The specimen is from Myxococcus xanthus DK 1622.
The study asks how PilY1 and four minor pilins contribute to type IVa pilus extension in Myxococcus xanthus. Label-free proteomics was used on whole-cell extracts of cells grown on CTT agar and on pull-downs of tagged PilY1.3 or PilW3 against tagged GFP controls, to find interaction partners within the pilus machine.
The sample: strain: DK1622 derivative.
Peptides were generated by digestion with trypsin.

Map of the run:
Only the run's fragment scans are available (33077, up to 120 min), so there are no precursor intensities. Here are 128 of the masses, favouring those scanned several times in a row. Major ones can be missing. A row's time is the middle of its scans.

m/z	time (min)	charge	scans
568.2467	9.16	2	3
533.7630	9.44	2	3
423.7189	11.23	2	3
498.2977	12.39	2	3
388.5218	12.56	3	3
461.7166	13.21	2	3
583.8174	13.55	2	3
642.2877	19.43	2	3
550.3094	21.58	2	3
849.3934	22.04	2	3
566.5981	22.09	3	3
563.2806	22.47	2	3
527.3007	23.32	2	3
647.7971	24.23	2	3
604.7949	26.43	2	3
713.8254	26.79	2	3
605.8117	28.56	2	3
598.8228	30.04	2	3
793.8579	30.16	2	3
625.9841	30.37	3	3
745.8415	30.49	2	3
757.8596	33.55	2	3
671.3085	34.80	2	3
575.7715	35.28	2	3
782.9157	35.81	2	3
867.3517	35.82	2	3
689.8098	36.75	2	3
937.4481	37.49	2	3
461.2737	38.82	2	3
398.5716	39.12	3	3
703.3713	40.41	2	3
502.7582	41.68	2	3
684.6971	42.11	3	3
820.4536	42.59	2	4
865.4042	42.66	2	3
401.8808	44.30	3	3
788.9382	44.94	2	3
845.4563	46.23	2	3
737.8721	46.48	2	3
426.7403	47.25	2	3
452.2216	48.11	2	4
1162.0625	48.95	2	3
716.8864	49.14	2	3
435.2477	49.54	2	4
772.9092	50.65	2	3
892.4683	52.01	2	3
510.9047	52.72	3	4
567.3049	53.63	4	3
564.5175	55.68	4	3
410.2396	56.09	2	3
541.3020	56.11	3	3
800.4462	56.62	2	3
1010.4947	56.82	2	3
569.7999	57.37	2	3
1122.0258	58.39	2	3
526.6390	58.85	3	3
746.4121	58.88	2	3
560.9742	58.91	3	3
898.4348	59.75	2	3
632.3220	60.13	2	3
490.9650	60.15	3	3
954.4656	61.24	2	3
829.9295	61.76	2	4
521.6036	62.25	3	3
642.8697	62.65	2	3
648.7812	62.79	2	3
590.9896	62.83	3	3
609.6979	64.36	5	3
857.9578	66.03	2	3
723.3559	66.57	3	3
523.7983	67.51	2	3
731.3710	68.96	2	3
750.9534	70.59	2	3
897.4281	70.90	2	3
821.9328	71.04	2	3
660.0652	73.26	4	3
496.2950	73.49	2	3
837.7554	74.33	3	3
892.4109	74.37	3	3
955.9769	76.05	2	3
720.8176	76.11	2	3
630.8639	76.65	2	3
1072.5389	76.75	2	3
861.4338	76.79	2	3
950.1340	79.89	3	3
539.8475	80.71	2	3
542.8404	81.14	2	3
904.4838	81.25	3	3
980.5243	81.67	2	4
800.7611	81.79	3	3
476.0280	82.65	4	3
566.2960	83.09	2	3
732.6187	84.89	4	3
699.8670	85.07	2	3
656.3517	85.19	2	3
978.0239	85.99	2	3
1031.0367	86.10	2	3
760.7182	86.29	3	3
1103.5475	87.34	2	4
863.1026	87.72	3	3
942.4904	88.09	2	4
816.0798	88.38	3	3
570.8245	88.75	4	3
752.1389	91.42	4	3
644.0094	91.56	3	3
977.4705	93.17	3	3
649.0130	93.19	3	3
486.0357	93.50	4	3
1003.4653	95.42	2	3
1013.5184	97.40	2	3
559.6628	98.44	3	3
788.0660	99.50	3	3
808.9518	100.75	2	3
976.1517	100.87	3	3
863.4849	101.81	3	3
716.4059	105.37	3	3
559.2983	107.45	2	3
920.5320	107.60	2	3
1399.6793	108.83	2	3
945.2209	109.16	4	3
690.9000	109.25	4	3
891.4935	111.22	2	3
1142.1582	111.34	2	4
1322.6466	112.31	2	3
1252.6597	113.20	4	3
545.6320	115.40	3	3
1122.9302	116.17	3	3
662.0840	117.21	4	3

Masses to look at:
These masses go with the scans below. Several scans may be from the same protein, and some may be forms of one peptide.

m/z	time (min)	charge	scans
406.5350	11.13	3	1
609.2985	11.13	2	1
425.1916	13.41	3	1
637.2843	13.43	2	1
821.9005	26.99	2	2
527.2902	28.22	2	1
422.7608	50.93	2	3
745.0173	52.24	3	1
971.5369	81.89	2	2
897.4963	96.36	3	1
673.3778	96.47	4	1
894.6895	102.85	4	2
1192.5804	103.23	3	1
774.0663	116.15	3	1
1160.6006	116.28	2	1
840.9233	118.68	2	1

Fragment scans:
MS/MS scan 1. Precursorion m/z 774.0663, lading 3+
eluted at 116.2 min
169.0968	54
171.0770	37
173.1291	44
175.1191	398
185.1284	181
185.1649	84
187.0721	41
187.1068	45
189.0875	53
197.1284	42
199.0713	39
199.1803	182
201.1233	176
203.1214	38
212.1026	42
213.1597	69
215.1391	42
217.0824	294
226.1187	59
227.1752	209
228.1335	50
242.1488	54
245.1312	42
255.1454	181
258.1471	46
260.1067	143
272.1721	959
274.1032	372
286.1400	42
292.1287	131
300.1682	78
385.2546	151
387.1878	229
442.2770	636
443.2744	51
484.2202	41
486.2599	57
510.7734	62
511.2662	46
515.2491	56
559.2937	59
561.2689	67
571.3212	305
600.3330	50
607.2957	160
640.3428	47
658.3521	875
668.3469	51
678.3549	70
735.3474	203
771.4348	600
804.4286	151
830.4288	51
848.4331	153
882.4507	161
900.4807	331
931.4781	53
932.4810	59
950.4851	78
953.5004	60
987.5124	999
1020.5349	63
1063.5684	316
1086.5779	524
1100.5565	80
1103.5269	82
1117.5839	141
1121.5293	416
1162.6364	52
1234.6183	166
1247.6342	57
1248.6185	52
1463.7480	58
Candidates:
* LAYQMGALTDGIVSELSEGLPR (confidence 99%)
Identified fragments: 175.1191 -> y1 | 272.1721 -> y2 | 385.2546 -> y3 | 442.2770 -> y4 | 571.3212 -> y5 | 658.3521 -> y6 | 771.4348 -> y7 | 900.4807 -> y8 | 987.5124 -> y9 | 1086.5779 -> y10 | 600.3330 -> y11 2+ | 185.1284 -> b2 | 607.2957 -> b5 | 735.3474 -> b7 | 848.4331 -> b8 | 1121.5293 -> b11 | 1234.6183 -> b12 | 255.1454 -> y2-NH3 | 640.3428 -> y6-H2O | 830.4288 -> b8-H2O | 931.4781 -> b9-H2O | 1103.5269 -> b11-H2O | 169.0968 -> internal VS-H2O | 173.1291 -> internal LS-CO | 185.1649 -> internal IV-CO | 187.0721 -> internal EG | 187.1068 -> internal VS | 189.0875 -> internal TD-CO | 197.1284 -> internal LT-H2O | 199.0713 -> internal TD-H2O | 201.1233 -> internal LS | 213.1597 -> internal IV | 215.1391 -> internal LT | 217.0824 -> internal TD | 242.1488 -> internal GAL | 260.1067 -> internal QM | 286.1400 -> internal DGI | 292.1287 -> internal YQ | 932.4810 -> b9-H2O isotope
Another precursor seems to contribute: SADLVIEAVFEDLK [z=2] - 274.1032 -> b3 | 387.1878 -> b4 | 950.4851 -> y8 | 1063.5684 -> y9 | 1162.6364 -> y10

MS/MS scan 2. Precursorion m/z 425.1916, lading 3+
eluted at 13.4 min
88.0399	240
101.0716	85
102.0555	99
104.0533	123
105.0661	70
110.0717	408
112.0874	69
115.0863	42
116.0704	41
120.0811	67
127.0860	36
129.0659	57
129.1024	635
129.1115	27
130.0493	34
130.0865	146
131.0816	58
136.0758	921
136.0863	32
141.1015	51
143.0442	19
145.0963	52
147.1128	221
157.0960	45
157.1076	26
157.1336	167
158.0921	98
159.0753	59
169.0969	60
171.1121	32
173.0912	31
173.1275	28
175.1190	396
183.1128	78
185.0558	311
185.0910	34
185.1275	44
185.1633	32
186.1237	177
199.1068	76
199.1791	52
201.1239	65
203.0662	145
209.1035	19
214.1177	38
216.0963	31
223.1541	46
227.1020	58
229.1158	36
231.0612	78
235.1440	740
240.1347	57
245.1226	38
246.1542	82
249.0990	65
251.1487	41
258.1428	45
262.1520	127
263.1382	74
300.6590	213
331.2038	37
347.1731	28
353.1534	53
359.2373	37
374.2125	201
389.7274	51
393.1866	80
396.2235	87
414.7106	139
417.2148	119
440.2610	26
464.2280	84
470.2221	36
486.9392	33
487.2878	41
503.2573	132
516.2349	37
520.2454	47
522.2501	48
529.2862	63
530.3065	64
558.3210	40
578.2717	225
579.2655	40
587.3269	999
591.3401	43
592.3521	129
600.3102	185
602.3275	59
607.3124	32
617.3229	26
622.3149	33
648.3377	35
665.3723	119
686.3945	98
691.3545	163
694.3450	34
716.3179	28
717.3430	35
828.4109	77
Candidates:
* DDSQHINAMSR (confidence 99%)
Identified fragments: 175.1190 -> y1 | 262.1520 -> y2 | 393.1866 -> y3 | 464.2280 -> y4 | 578.2717 -> y5 | 691.3545 -> y6 | 828.4109 -> y7 | 414.7106 -> y7 2+ | 522.2501 -> y9 2+ | 231.0612 -> b2 | 157.1076 -> y1-H2O | 158.0921 -> y1-NH3 | 245.1226 -> y2-NH3 | 470.2221 -> y8-NH3 2+ | 88.0399 -> a1 | 203.0662 -> a2 | 353.1534 -> internal SQH | 101.0716 -> immonium Q | 104.0533 -> immonium M | 110.0717 -> immonium H | 112.0874 -> immonium R-NH3
Another precursor seems to contribute: YVGGVQAR [z=2] - 246.1542 -> y2 | 263.1382 -> b2 | 374.2125 -> y3 | 530.3065 -> y5 | 587.3269 -> y6 | 686.3945 -> y7

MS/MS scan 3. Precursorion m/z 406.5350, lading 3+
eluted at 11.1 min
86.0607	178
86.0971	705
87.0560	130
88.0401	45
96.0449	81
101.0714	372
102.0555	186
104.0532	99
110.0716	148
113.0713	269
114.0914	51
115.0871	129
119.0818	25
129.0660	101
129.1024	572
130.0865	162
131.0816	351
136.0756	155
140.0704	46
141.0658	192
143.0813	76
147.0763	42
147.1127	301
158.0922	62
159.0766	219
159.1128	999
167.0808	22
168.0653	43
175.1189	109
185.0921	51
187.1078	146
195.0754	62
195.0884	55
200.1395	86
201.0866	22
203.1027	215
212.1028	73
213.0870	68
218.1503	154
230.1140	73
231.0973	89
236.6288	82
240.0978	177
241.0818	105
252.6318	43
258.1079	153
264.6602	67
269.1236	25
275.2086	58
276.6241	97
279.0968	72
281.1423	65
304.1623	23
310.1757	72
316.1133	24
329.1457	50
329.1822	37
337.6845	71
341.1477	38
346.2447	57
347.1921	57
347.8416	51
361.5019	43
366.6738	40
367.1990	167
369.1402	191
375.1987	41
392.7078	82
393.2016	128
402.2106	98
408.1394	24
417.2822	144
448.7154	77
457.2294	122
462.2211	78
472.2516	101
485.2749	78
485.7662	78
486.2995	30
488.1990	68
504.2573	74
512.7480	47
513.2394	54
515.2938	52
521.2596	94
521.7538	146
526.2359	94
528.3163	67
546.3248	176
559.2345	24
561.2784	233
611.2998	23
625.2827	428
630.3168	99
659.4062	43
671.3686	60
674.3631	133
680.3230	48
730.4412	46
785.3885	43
Candidates:
* GTQEQLGHGYK (confidence 99%)
Identified fragments: 147.1127 -> y1 | 310.1757 -> y2 | 367.1990 -> y3 | 504.2573 -> y4 | 252.6318 -> y4 2+ | 561.2784 -> y5 | 281.1423 -> y5 2+ | 674.3631 -> y6 | 337.6845 -> y6 2+ | 159.0766 -> b2 | 129.1024 -> y1-H2O | 130.0865 -> y1-NH3 | 147.0763 -> y2-NH3 2+ | 785.3885 -> y7-NH3 | 393.2016 -> y7-NH3 2+ | 457.2294 -> y8-H2O 2+ | 521.2596 -> y9-H2O 2+ | 521.7538 -> y9-NH3 2+ | 141.0658 -> b2-H2O | 269.1236 -> b3-H2O | 131.0816 -> a2 | 86.0971 -> immonium L/I | 101.0714 -> immonium Q | 102.0555 -> immonium E | 110.0716 -> immonium H | 136.0756 -> immonium Y

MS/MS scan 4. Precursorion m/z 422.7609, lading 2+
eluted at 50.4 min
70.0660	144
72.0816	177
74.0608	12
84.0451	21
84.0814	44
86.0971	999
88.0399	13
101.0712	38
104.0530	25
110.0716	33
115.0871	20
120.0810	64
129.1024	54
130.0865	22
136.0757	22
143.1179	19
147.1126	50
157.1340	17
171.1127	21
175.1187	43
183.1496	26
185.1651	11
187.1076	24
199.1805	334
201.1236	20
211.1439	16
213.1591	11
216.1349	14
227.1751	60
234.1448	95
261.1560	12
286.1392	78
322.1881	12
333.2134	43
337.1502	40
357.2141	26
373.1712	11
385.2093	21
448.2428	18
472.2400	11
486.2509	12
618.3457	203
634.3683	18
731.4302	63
Candidates:
* LLGLDVSK (confidence 99%)
Identified fragments: 147.1126 -> y1 | 234.1448 -> y2 | 333.2134 -> y3 | 448.2428 -> y4 | 618.3457 -> y6 | 731.4302 -> y7 | 227.1751 -> b2 | 129.1024 -> y1-H2O | 130.0865 -> y1-NH3 | 216.1349 -> y2-H2O | 357.2141 -> y7-H2O 2+ | 199.1805 -> a2 | 143.1179 -> internal LG-CO | 171.1127 -> internal LG | 187.1076 -> internal VS | 286.1392 -> internal GLD | 385.2093 -> internal GLDV | 72.0816 -> immonium V | 84.0814 -> immonium K-NH3 | 86.0971 -> immonium L/I | 88.0399 -> immonium D

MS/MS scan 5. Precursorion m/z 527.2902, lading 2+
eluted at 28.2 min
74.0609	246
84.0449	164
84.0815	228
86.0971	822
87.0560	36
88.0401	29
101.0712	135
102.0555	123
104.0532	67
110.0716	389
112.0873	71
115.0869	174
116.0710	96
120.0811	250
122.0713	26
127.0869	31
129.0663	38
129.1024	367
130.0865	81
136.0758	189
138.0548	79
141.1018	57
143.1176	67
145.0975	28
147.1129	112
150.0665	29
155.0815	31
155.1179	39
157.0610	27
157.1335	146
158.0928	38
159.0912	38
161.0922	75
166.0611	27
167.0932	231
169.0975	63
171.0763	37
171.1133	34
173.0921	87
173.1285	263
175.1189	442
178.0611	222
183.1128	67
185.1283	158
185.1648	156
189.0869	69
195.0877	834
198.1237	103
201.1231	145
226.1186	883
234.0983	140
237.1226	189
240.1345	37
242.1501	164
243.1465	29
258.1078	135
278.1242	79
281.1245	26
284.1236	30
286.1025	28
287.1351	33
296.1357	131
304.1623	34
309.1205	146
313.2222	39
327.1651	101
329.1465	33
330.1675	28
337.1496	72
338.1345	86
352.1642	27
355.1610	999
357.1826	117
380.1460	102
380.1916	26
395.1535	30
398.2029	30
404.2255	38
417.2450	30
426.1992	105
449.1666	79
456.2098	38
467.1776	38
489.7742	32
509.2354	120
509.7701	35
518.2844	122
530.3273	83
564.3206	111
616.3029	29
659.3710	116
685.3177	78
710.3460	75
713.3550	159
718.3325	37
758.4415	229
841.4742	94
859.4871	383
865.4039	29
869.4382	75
Candidates:
* GHTVELLER (confidence 99%)
Identified fragments: 175.1189 -> y1 | 304.1623 -> y2 | 417.2450 -> y3 | 530.3273 -> y4 | 659.3710 -> y5 | 758.4415 -> y6 | 859.4871 -> y7 | 195.0877 -> b2 | 296.1357 -> b3 | 158.0928 -> y1-NH3 | 287.1351 -> y2-NH3 | 841.4742 -> y7-H2O | 489.7742 -> y8-H2O 2+ | 278.1242 -> b3-H2O | 167.0932 -> a2 | 518.2844 -> precursor-H2O 2+ | 330.1675 -> internal TVE | 74.0609 -> immonium T | 84.0449 -> immonium E-H2O | 86.0971 -> immonium L/I | 102.0555 -> immonium E | 110.0716 -> immonium H | 112.0873 -> immonium R-NH3

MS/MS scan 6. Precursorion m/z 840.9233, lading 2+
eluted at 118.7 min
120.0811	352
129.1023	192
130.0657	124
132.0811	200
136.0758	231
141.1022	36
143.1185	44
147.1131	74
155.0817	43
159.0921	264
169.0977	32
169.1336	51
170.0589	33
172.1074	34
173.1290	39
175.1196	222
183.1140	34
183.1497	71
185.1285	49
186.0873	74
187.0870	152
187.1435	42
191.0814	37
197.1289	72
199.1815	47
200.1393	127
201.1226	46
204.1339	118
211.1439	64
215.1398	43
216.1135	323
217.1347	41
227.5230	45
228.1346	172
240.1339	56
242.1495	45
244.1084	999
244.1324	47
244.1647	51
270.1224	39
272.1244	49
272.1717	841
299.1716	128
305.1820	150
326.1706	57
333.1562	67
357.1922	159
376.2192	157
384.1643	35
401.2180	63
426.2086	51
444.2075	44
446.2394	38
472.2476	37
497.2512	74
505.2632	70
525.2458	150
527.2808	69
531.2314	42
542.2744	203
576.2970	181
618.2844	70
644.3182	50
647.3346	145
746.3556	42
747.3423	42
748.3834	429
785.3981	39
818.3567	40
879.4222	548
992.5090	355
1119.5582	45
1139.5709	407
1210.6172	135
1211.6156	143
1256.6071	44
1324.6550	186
Candidates:
* GWLNAFLMTAAEATGK (confidence 99%)
Identified fragments: 147.1131 -> y1 | 204.1339 -> y2 | 305.1820 -> y3 | 376.2192 -> y4 | 505.2632 -> y5 | 576.2970 -> y6 | 647.3346 -> y7 | 748.3834 -> y8 | 879.4222 -> y9 | 992.5090 -> y10 | 1139.5709 -> y11 | 1210.6172 -> y12 | 1324.6550 -> y13 | 244.1084 -> b2 | 357.1922 -> b3 | 542.2744 -> b5 | 129.1023 -> y1-H2O | 525.2458 -> b5-NH3 | 785.3981 -> b7-NH3 | 216.1135 -> a2 | 186.0873 -> internal NA | 200.1393 -> internal LN-CO | 228.1346 -> internal LN | 272.1244 -> internal AAE | 299.1716 -> internal LNA | 333.1562 -> internal NAF | 446.2394 -> internal LNAF | 120.0811 -> immonium F | 159.0921 -> immonium W | 1211.6156 -> y12 isotope
Another precursor seems to contribute: YWGEPIPIYFPVELAEGSSDPR [z=3] - 175.1196 -> y1 | 272.1717 -> y2 | 618.2844 -> y6 | 746.3556 -> b6 | 1119.5582 -> b9 | 1256.6071 -> y12

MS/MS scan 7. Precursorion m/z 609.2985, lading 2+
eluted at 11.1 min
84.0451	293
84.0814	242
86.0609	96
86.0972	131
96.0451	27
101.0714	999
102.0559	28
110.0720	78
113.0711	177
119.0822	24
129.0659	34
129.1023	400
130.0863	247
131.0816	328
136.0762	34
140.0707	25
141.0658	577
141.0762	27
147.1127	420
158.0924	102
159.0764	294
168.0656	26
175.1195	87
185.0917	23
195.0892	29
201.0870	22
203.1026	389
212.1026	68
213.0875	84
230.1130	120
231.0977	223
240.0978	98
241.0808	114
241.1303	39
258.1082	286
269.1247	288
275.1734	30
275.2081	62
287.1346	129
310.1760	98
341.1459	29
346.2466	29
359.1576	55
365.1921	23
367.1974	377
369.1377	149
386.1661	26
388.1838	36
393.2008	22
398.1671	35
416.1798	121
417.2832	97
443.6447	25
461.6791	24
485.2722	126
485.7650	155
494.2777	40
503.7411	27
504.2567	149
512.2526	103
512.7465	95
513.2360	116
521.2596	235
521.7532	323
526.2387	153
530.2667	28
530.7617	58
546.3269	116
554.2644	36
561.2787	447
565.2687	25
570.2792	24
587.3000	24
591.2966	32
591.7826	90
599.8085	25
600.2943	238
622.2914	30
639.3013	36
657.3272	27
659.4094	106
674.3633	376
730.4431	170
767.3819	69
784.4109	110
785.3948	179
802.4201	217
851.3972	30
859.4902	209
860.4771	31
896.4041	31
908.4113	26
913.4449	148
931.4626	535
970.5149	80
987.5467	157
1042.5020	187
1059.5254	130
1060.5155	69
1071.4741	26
The same neutral mass as scan 3, in a different charge state and at about the same time. Shared peaks include scan 3's b2, y1, y2, y3, y4, y5 and y6.
Candidates:
* GTQEQLGHGYK (confidence 99%)
Identified fragments: 147.1127 -> y1 | 310.1760 -> y2 | 367.1974 -> y3 | 504.2567 -> y4 | 561.2787 -> y5 | 674.3633 -> y6 | 802.4201 -> y7 | 931.4626 -> y8 | 1059.5254 -> y9 | 530.2667 -> y9 2+ | 159.0764 -> b2 | 287.1346 -> b3 | 416.1798 -> b4 | 657.3272 -> b6 | 851.3972 -> b8 | 908.4113 -> b9 | 1071.4741 -> b10 | 129.1023 -> y1-H2O | 130.0863 -> y1-NH3 | 785.3948 -> y7-NH3 | 393.2008 -> y7-NH3 2+ | 913.4449 -> y8-H2O | 1042.5020 -> y9-NH3 | 521.2596 -> y9-H2O 2+ | 521.7532 -> y9-NH3 2+ | 141.0658 -> b2-H2O | 269.1247 -> b3-H2O | 398.1671 -> b4-H2O | 639.3013 -> b6-H2O | 131.0816 -> a2 | 388.1838 -> a4 | 600.2943 -> precursor-H2O 2+ | 195.0892 -> internal GH | 212.1026 -> internal TQ-H2O | 230.1130 -> internal TQ | 240.0978 -> internal QE-H2O | 258.1082 -> internal QE | 365.1921 -> internal LGHG | 386.1661 -> internal QEQ | 84.0451 -> immonium E-H2O | 84.0814 -> immonium K-NH3 | 86.0972 -> immonium L/I | 101.0714 -> immonium Q | 102.0559 -> immonium E | 110.0720 -> immonium H | 136.0762 -> immonium Y
Another precursor seems to contribute: TEQEAIEAAKK [z=2] - 231.0977 -> b2 | 275.2081 -> y2 | 346.2466 -> y3 | 359.1576 -> b3 | 417.2832 -> y4 | 546.3269 -> y5 | 659.4094 -> y6 | 730.4431 -> y7 | 859.4902 -> y8 | 987.5467 -> y9

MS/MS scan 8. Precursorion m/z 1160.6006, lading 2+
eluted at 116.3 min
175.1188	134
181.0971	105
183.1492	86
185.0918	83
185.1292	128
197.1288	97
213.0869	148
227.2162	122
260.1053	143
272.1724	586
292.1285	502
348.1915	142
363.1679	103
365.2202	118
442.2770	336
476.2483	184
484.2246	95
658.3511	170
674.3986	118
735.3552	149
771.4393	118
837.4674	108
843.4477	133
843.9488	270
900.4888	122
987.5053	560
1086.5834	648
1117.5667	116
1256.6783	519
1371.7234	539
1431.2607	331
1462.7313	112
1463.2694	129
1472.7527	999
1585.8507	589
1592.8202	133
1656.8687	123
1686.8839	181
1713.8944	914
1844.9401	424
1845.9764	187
Same neutral mass as scan 1, in a different charge state and at about the same time. The peaks in common include that scan's y1, y2, y4, y6, y7, y8, y9 and y10.
Candidates:
* LAYQMGALTDGIVSELSEGLPR (confidence 99%)
Identified fragments: 175.1188 -> y1 | 272.1724 -> y2 | 442.2770 -> y4 | 658.3511 -> y6 | 771.4393 -> y7 | 900.4888 -> y8 | 987.5053 -> y9 | 1086.5834 -> y10 | 1256.6783 -> y12 | 1371.7234 -> y13 | 1472.7527 -> y14 | 1585.8507 -> y15 | 1656.8687 -> y16 | 1713.8944 -> y17 | 1844.9401 -> y18 | 185.1292 -> b2 | 348.1915 -> b3 | 476.2483 -> b4 | 735.3552 -> b7 | 260.1053 -> internal QM | 292.1285 -> internal YQ | 363.1679 -> internal AYQ

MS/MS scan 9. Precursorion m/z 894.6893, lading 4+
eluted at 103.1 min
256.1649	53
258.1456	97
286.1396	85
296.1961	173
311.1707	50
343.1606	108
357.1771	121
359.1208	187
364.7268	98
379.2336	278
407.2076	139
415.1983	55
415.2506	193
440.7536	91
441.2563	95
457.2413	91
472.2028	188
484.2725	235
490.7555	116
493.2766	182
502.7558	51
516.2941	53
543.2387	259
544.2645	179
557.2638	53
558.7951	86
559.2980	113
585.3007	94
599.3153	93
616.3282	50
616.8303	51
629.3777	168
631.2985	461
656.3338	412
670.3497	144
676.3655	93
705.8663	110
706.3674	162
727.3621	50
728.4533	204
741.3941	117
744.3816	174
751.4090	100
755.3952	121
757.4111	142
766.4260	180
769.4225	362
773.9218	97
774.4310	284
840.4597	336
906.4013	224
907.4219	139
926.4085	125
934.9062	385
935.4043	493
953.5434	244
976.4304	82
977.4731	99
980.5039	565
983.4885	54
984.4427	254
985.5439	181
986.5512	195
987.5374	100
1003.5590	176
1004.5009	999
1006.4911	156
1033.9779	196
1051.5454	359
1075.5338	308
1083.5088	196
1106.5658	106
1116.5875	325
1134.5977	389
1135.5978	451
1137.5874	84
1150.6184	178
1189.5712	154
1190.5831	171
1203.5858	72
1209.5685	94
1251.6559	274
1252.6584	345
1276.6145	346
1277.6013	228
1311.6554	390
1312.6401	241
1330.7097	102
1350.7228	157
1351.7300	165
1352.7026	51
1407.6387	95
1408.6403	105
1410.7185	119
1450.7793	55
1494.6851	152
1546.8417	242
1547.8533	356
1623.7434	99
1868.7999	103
Candidates:
* AVSAGAQAIALGDADVVVVGGMESMSNAPYISHTMR (confidence 99%)
Identified fragments: 407.2076 -> y3 | 544.2645 -> y4 | 631.2985 -> y5 | 744.3816 -> y6 | 1004.5009 -> y8 | 502.7558 -> y8 2+ | 1075.5338 -> y9 | 1189.5712 -> y10 | 1276.6145 -> y11 | 1407.6387 -> y12 | 1494.6851 -> y13 | 1623.7434 -> y14 | 906.4013 -> y16 2+ | 1868.7999 -> y17 | 934.9062 -> y17 2+ | 984.4427 -> y18 2+ | 1033.9779 -> y19 2+ | 1083.5088 -> y20 2+ | 258.1456 -> b3 | 457.2413 -> b6 | 585.3007 -> b7 | 656.3338 -> b8 | 769.4225 -> b9 | 840.4597 -> b10 | 953.5434 -> b11 | 1311.6554 -> b15 | 1410.7185 -> b16 | 727.3621 -> y6-NH3 | 311.1707 -> b4-H2O | 751.4090 -> b9-H2O | 256.1649 -> internal AIA | 286.1396 -> internal LGD | 357.1771 -> internal ALGD | 359.1208 -> internal GDAD | 935.4043 -> y17 2+ isotope | 1190.5831 -> y10 isotope | 1408.6403 -> y12 isotope

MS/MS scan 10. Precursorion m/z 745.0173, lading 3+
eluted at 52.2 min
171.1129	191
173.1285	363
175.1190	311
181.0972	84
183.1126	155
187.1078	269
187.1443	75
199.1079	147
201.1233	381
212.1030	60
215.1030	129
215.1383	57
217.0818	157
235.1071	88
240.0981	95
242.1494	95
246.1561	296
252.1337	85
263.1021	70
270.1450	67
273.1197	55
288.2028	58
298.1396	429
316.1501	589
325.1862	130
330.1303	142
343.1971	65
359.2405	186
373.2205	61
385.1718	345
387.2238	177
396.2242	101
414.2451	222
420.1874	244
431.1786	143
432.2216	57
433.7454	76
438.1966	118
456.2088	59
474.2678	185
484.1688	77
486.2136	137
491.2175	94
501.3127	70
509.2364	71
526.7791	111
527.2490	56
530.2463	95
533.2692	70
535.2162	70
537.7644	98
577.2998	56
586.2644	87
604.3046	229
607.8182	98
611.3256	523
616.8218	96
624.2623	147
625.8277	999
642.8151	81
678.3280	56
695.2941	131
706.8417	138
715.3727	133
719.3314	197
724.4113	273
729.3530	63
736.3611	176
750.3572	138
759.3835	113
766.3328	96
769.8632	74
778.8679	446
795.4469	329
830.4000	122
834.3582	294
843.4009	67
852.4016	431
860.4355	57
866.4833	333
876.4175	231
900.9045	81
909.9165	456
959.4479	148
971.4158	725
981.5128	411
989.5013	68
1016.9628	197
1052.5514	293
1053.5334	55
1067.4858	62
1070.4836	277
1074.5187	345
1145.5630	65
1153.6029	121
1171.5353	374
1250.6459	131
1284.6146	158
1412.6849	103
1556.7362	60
Candidates:
* VTDVDFGSGALTVHDDATGEAR (confidence 99%)
Identified fragments: 175.1190 -> y1 | 246.1561 -> y2 | 432.2216 -> y4 | 533.2692 -> y5 | 604.3046 -> y6 | 719.3314 -> y7 | 834.3582 -> y8 | 971.4158 -> y9 | 486.2136 -> y9 2+ | 1070.4836 -> y10 | 1171.5353 -> y11 | 586.2644 -> y11 2+ | 1284.6146 -> y12 | 642.8151 -> y12 2+ | 678.3280 -> y13 2+ | 1412.6849 -> y14 | 706.8417 -> y14 2+ | 750.3572 -> y15 2+ | 1556.7362 -> y16 | 778.8679 -> y16 2+ | 852.4016 -> y17 2+ | 909.9165 -> y18 2+ | 959.4479 -> y19 2+ | 1016.9628 -> y20 2+ | 1067.4858 -> y21 2+ | 201.1233 -> b2 | 316.1501 -> b3 | 530.2463 -> b5 | 769.8632 -> y16-H2O 2+ | 843.4009 -> y17-H2O 2+ | 900.9045 -> y18-H2O 2+ | 183.1126 -> b2-H2O | 298.1396 -> b3-H2O | 173.1285 -> a2 | 187.1078 -> internal DV-CO | 187.1443 -> internal LT-CO | 215.1030 -> internal DV | 215.1383 -> internal LT | 217.0818 -> internal TD | 235.1071 -> internal DF-CO | 242.1494 -> internal GAL | 263.1021 -> internal DF | 273.1197 -> internal GSGA | 330.1303 -> internal DVD | 343.1971 -> internal GALT | 431.1786 -> internal TDVD

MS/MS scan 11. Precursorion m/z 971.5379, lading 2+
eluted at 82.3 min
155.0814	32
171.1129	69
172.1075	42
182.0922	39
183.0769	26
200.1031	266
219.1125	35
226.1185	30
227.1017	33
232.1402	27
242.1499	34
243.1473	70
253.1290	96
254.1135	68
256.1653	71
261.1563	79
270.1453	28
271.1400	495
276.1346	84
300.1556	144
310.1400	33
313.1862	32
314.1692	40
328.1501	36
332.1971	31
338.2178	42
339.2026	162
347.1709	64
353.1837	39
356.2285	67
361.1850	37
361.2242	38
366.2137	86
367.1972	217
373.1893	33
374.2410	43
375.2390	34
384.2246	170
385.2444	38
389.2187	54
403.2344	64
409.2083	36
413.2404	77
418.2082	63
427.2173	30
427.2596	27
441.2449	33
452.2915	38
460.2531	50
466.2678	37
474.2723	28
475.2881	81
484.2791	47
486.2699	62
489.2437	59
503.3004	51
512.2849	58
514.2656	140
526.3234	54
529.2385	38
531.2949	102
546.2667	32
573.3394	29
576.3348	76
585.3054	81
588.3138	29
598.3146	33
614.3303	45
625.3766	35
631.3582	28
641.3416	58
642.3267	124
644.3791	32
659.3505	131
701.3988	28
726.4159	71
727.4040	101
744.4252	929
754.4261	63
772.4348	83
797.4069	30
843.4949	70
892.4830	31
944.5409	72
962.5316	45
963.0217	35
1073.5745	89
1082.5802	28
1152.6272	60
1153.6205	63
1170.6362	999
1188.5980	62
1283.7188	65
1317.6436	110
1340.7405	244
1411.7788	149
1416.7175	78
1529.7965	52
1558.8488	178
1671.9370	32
Candidates:
* QAAIFAGLPETVPATTLNK (confidence 99%)
Identified fragments: 261.1563 -> y2 | 374.2410 -> y3 | 475.2881 -> y4 | 576.3348 -> y5 | 744.4252 -> y7 | 843.4949 -> y8 | 944.5409 -> y9 | 1073.5745 -> y10 | 1170.6362 -> y11 | 1283.7188 -> y12 | 1340.7405 -> y13 | 1411.7788 -> y14 | 1558.8488 -> y15 | 1671.9370 -> y16 | 200.1031 -> b2 | 271.1400 -> b3 | 384.2246 -> b4 | 531.2949 -> b5 | 659.3505 -> b7 | 772.4348 -> b8 | 356.2285 -> y3-H2O | 726.4159 -> y7-H2O | 727.4040 -> y7-NH3 | 1152.6272 -> y11-H2O | 1153.6205 -> y11-NH3 | 182.0922 -> b2-H2O | 183.0769 -> b2-NH3 | 253.1290 -> b3-H2O | 254.1135 -> b3-NH3 | 366.2137 -> b4-H2O | 367.1972 -> b4-NH3 | 514.2656 -> b5-NH3 | 585.3054 -> b6-NH3 | 641.3416 -> b7-H2O | 642.3267 -> b7-NH3 | 754.4261 -> b8-H2O | 172.1075 -> a2 | 243.1473 -> a3 | 503.3004 -> a5 | 631.3582 -> a7 | 962.5316 -> precursor-H2O 2+ | 963.0217 -> precursor-NH3 2+ | 171.1129 -> internal GL | 219.1125 -> internal FA | 227.1017 -> internal PE | 242.1499 -> internal AGL | 256.1653 -> internal AAI | 270.1453 -> internal PAT | 276.1346 -> internal FAG | 310.1400 -> internal PET-H2O | 328.1501 -> internal PET | 332.1971 -> internal AIF | 339.2026 -> internal AGLP | 389.2187 -> internal IFAG | 403.2344 -> internal AAIF | 427.2173 -> internal PETV | 484.2791 -> internal PATTL

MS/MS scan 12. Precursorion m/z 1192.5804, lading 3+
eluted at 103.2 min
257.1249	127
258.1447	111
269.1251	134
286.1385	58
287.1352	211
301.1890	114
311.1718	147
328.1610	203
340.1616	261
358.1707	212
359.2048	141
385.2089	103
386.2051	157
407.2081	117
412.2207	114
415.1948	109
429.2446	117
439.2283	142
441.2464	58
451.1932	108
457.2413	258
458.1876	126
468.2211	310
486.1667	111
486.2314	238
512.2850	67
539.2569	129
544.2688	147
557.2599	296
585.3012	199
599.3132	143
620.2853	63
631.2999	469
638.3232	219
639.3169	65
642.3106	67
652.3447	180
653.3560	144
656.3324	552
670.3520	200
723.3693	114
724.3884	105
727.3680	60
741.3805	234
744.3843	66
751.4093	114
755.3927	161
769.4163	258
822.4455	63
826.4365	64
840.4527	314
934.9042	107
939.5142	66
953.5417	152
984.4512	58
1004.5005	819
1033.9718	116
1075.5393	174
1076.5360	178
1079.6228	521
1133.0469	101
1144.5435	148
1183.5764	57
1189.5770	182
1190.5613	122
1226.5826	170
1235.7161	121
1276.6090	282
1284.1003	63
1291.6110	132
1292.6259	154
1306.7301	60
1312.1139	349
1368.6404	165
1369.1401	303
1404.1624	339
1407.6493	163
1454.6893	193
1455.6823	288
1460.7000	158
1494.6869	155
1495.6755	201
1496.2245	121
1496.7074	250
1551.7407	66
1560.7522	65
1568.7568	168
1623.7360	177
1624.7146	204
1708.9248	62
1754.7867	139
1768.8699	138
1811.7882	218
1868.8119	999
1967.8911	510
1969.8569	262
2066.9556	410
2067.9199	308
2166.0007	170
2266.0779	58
Same neutral mass as scan 9, at another charge and at about the same time. The peaks in common include scan 9's y11, y12, y13, y14, y17, y17 2+, y18 2+ and y19 2+.
Candidates:
* AVSAGAQAIALGDADVVVVGGMESMSNAPYISHTMR (confidence 99%)
Identified fragments: 407.2081 -> y3 | 544.2688 -> y4 | 631.2999 -> y5 | 744.3843 -> y6 | 1004.5005 -> y8 | 1075.5393 -> y9 | 1189.5770 -> y10 | 1276.6090 -> y11 | 1407.6493 -> y12 | 1494.6869 -> y13 | 1623.7360 -> y14 | 1754.7867 -> y15 | 1811.7882 -> y16 | 1868.8119 -> y17 | 934.9042 -> y17 2+ | 1967.8911 -> y18 | 984.4512 -> y18 2+ | 2066.9556 -> y19 | 1033.9718 -> y19 2+ | 2166.0007 -> y20 | 1133.0469 -> y21 2+ | 1190.5613 -> y22 2+ | 1312.1139 -> y25 2+ | 1368.6404 -> y26 2+ | 1404.1624 -> y27 2+ | 1460.7000 -> y28 2+ | 1496.2245 -> y29 2+ | 258.1447 -> b3 | 386.2051 -> b5 | 457.2413 -> b6 | 585.3012 -> b7 | 656.3324 -> b8 | 769.4163 -> b9 | 840.4527 -> b10 | 953.5417 -> b11 | 727.3680 -> y6-NH3 | 1551.7407 -> y30-NH3 2+ | 311.1718 -> b4-H2O | 439.2283 -> b6-H2O | 638.3232 -> b8-H2O | 639.3169 -> b8-NH3 | 751.4093 -> b9-H2O | 822.4455 -> b10-H2O | 429.2446 -> a6 | 257.1249 -> internal GAQ | 286.1385 -> internal LGD | 287.1352 -> internal SAGA | 328.1610 -> internal AGAQ | 385.2089 -> internal ADVV | 1076.5360 -> y9 isotope | 1369.1401 -> y26 2+ isotope

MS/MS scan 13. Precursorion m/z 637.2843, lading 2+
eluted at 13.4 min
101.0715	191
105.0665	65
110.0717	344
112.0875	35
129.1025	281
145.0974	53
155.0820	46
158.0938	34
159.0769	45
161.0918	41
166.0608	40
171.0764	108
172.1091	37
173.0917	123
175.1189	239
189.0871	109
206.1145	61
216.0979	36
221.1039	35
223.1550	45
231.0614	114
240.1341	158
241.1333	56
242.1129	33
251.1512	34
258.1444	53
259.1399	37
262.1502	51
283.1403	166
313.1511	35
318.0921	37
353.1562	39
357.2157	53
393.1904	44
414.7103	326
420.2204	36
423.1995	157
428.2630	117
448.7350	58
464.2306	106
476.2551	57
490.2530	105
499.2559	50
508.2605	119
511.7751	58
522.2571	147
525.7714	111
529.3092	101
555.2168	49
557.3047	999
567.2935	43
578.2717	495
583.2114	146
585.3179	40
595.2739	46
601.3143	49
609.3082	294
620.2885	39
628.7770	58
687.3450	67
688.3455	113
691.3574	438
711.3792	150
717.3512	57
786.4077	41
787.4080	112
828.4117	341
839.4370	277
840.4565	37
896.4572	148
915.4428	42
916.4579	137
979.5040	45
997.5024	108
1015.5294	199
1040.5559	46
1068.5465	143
Same neutral mass as scan 2, in a different charge state and at about the same time. The peaks in common include scan 2's y2, y3, y4, y5, y6, y7, y7 2+ and y9 2+.
Candidates:
* DDSQHINAMSR (confidence 99%)
Identified fragments: 175.1189 -> y1 | 262.1502 -> y2 | 393.1904 -> y3 | 464.2306 -> y4 | 578.2717 -> y5 | 691.3574 -> y6 | 828.4117 -> y7 | 414.7103 -> y7 2+ | 522.2571 -> y9 2+ | 231.0614 -> b2 | 318.0921 -> b3 | 583.2114 -> b5 | 158.0938 -> y1-NH3 | 555.2168 -> a5 | 628.7770 -> precursor-NH3 2+ | 353.1562 -> internal SQH | 101.0715 -> immonium Q | 110.0717 -> immonium H | 112.0875 -> immonium R-NH3

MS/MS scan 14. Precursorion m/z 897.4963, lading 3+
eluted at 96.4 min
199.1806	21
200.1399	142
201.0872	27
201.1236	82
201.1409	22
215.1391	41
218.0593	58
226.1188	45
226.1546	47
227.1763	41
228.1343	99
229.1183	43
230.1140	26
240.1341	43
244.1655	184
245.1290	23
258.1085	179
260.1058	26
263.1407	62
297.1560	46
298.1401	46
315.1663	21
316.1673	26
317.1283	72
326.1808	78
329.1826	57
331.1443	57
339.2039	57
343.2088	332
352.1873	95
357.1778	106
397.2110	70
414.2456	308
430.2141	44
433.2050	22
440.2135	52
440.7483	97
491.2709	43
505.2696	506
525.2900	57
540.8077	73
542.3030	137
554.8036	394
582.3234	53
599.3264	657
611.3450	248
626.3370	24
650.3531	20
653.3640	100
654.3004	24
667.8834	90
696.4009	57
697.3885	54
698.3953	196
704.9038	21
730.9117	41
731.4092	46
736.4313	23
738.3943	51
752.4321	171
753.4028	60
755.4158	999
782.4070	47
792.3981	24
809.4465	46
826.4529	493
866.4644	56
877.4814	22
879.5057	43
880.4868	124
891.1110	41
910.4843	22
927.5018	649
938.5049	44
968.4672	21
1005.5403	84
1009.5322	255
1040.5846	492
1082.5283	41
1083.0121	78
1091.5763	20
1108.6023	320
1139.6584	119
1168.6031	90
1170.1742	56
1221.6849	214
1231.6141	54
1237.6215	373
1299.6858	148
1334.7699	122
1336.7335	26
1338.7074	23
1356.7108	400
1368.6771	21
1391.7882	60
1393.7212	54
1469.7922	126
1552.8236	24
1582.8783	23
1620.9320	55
Candidates:
* AGVKPEAVQEVILGC(+57.02)VLTAGVGQAPAR (confidence 99%)
Identified fragments: 343.2088 -> y3 | 414.2456 -> y4 | 542.3030 -> y5 | 599.3264 -> y6 | 698.3953 -> y7 | 755.4158 -> y8 | 826.4529 -> y9 | 927.5018 -> y10 | 1040.5846 -> y11 | 1139.6584 -> y12 | 1299.6858 -> y13 | 1356.7108 -> y14 | 1469.7922 -> y15 | 1582.8783 -> y16 | 228.1343 -> b3 | 582.3234 -> b6 | 653.3640 -> b7 | 752.4321 -> b8 | 880.4868 -> b9 | 440.7483 -> b9 2+ | 1009.5322 -> b10 | 505.2696 -> b10 2+ | 1108.6023 -> b11 | 554.8036 -> b11 2+ | 1221.6849 -> b12 | 611.3450 -> b12 2+ | 1334.7699 -> b13 | 667.8834 -> b13 2+ | 1391.7882 -> b14 | 696.4009 -> b14 2+ | 326.1808 -> y3-NH3 | 263.1407 -> y5-NH3 2+ | 738.3943 -> y8-NH3 | 1338.7074 -> y14-H2O | 339.2039 -> b4-NH3 | 1091.5763 -> b11-NH3 | 200.1399 -> a3 | 199.1806 -> internal IL-CO | 201.0872 -> internal EA | 201.1236 -> internal EV-CO | 215.1391 -> internal LT | 218.0593 -> internal GC(+57.02) | 226.1546 -> internal KP | 227.1763 -> internal IL | 229.1183 -> internal EV | 230.1140 -> internal TAG | 240.1341 -> internal APA | 258.1085 -> internal QE | 260.1058 -> internal C(+57.02)V | 297.1560 -> internal QAP | 298.1401 -> internal PEA | 317.1283 -> internal GC(+57.02)V | 329.1826 -> internal TAGV | 331.1443 -> internal LGC(+57.02) | 357.1778 -> internal VQE | 397.2110 -> internal PEAV | 430.2141 -> internal LGC(+57.02)V | 201.1409 -> a3 isotope

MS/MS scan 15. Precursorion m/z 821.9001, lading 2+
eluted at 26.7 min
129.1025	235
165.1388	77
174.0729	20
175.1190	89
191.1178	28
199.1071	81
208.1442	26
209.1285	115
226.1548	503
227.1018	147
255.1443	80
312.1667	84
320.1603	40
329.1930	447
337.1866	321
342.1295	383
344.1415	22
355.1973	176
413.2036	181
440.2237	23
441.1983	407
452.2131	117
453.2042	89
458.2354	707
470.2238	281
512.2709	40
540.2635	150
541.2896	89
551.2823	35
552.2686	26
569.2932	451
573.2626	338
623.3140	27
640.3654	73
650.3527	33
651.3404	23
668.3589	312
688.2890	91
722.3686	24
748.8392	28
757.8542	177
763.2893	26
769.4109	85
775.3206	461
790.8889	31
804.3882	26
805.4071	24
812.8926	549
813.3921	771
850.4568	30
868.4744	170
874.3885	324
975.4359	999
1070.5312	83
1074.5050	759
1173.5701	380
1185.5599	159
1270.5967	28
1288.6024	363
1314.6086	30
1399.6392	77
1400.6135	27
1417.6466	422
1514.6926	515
Candidates:
* KPEDVVTVSDDEGPR (confidence 99%)
Identified fragments: 175.1190 -> y1 | 329.1930 -> y3 | 458.2354 -> y4 | 573.2626 -> y5 | 688.2890 -> y6 | 775.3206 -> y7 | 874.3885 -> y8 | 975.4359 -> y9 | 1074.5050 -> y10 | 1173.5701 -> y11 | 1288.6024 -> y12 | 1417.6466 -> y13 | 1514.6926 -> y14 | 757.8542 -> y14 2+ | 226.1548 -> b2 | 355.1973 -> b3 | 470.2238 -> b4 | 569.2932 -> b5 | 668.3589 -> b6 | 769.4109 -> b7 | 868.4744 -> b8 | 1070.5312 -> b10 | 1185.5599 -> b11 | 1314.6086 -> b12 | 255.1443 -> y2-NH3 | 312.1667 -> y3-NH3 | 440.2237 -> y4-H2O | 1270.5967 -> y12-H2O | 1399.6392 -> y13-H2O | 1400.6135 -> y13-NH3 | 748.8392 -> y14-H2O 2+ | 208.1442 -> b2-H2O | 209.1285 -> b2-NH3 | 337.1866 -> b3-H2O | 452.2131 -> b4-H2O | 551.2823 -> b5-H2O | 552.2686 -> b5-NH3 | 650.3527 -> b6-H2O | 651.3404 -> b6-NH3 | 640.3654 -> a6 | 812.8926 -> precursor-H2O 2+ | 813.3921 -> precursor-NH3 2+ | 199.1071 -> internal PE-CO | 227.1018 -> internal PE | 342.1295 -> internal PED | 441.1983 -> internal PEDV | 540.2635 -> internal PEDVV

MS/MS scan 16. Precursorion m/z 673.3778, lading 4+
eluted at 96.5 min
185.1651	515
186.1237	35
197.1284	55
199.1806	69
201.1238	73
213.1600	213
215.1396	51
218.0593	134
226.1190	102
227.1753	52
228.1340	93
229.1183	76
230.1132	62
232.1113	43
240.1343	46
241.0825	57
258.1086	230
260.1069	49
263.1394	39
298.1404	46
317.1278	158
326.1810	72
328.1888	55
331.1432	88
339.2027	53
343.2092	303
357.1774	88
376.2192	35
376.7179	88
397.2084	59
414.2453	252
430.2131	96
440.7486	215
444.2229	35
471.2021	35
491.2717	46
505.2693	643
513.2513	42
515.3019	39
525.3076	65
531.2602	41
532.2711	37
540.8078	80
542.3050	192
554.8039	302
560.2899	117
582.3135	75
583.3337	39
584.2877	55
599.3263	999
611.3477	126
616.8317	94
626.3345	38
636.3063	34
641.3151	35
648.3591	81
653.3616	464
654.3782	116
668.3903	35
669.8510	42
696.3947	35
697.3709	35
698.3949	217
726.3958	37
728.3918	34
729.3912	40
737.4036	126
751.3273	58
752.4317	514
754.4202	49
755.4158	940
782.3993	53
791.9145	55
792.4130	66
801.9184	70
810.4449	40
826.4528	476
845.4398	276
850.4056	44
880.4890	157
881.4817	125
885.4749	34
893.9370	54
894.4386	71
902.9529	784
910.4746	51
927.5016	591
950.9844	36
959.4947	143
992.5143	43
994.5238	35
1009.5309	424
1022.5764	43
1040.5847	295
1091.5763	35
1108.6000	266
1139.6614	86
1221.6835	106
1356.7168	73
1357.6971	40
The same neutral mass as scan 14, in a different charge state and at about the same time. The peaks in common include scan 14's y6, y7, y8, y9, y10, y11, y12 and y14.
Candidates:
* AGVKPEAVQEVILGC(+57.02)VLTAGVGQAPAR (confidence 90%)
Identified fragments: 343.2092 -> y3 | 414.2453 -> y4 | 542.3050 -> y5 | 599.3263 -> y6 | 698.3949 -> y7 | 755.4158 -> y8 | 826.4528 -> y9 | 927.5016 -> y10 | 1040.5847 -> y11 | 1139.6614 -> y12 | 1356.7168 -> y14 | 228.1340 -> b3 | 653.3616 -> b7 | 752.4317 -> b8 | 376.7179 -> b8 2+ | 880.4890 -> b9 | 440.7486 -> b9 2+ | 1009.5309 -> b10 | 505.2693 -> b10 2+ | 1108.6000 -> b11 | 554.8039 -> b11 2+ | 1221.6835 -> b12 | 611.3477 -> b12 2+ | 696.3947 -> b14 2+ | 326.1810 -> y3-NH3 | 263.1394 -> y5-NH3 2+ | 910.4746 -> y10-NH3 | 1022.5764 -> y11-H2O | 669.8510 -> y14-H2O 2+ | 726.3958 -> y15-H2O 2+ | 339.2027 -> b4-NH3 | 992.5143 -> b10-NH3 | 1091.5763 -> b11-NH3 | 185.1651 -> internal VI-CO | 197.1284 -> internal LT-H2O | 199.1806 -> internal IL-CO | 201.1238 -> internal EV-CO | 213.1600 -> internal VI | 215.1396 -> internal LT | 218.0593 -> internal GC(+57.02) | 227.1753 -> internal IL | 229.1183 -> internal EV | 230.1132 -> internal TAG | 232.1113 -> internal C(+57.02)V-CO | 240.1343 -> internal APA | 258.1086 -> internal QE | 260.1069 -> internal C(+57.02)V | 298.1404 -> internal PEA | 317.1278 -> internal GC(+57.02)V | 331.1432 -> internal LGC(+57.02) | 357.1774 -> internal VQE | 397.2084 -> internal PEAV | 430.2131 -> internal LGC(+57.02)V

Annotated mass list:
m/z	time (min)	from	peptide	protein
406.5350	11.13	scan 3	GTQEQLGHGYK	kmo
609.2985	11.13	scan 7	GTQEQLGHGYK	kmo
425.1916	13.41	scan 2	DDSQHINAMSR	kmo
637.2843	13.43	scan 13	DDSQHINAMSR	kmo
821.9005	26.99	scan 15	KPEDVVTVSDDEGPR	acetyl-CoA C-acetyltransferase (Q1D5V0)
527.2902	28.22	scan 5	GHTVELLER	kmo
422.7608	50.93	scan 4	LLGLDVSK	acetyl-CoA C-acetyltransferase (Q1D5V0)
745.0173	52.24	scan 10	VTDVDFGSGALTVHDDATGEAR	kmo
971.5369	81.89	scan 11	QAAIFAGLPETVPATTLNK	acetyl-CoA C-acetyltransferase (Q1D5V0)
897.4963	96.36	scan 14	AGVKPEAVQEVILGC(+57.02)VLTAGVGQAPAR	acetyl-CoA C-acetyltransferase (Q1D5V0)
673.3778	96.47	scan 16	AGVKPEAVQEVILGC(+57.02)VLTAGVGQAPAR	acetyl-CoA C-acetyltransferase (Q1D5V0)
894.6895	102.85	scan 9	AVSAGAQAIALGDADVVVVGGMESMSNAPYISHTMR	acetyl-CoA C-acetyltransferase (Q1D5V0)
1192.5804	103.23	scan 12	AVSAGAQAIALGDADVVVVGGMESMSNAPYISHTMR	acetyl-CoA C-acetyltransferase (Q1D5V0)
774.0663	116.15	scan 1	LAYQMGALTDGIVSELSEGLPR	kmo
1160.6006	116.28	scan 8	LAYQMGALTDGIVSELSEGLPR	kmo
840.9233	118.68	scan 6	GWLNAFLMTAAEATGK	kmo

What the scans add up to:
- Scans 1, 2, 3, 5, 6, 7, 8, 10 and 13: 6 peptides of Kynurenine 3-monooxygenase (kmo, Q1DDU6). These scans cover residues 29-37, 100-126, 135-156, 185-195 and 411-432 of its 464 residues.
- Scans 4, 9, 11, 12, 14, 15 and 16: 5 peptides of acetyl-CoA C-acetyltransferase (MXAN_3791, Q1D5V0). These scans cover residues 42-87, 95-130, 209-223 and 331-338 of its 393 residues.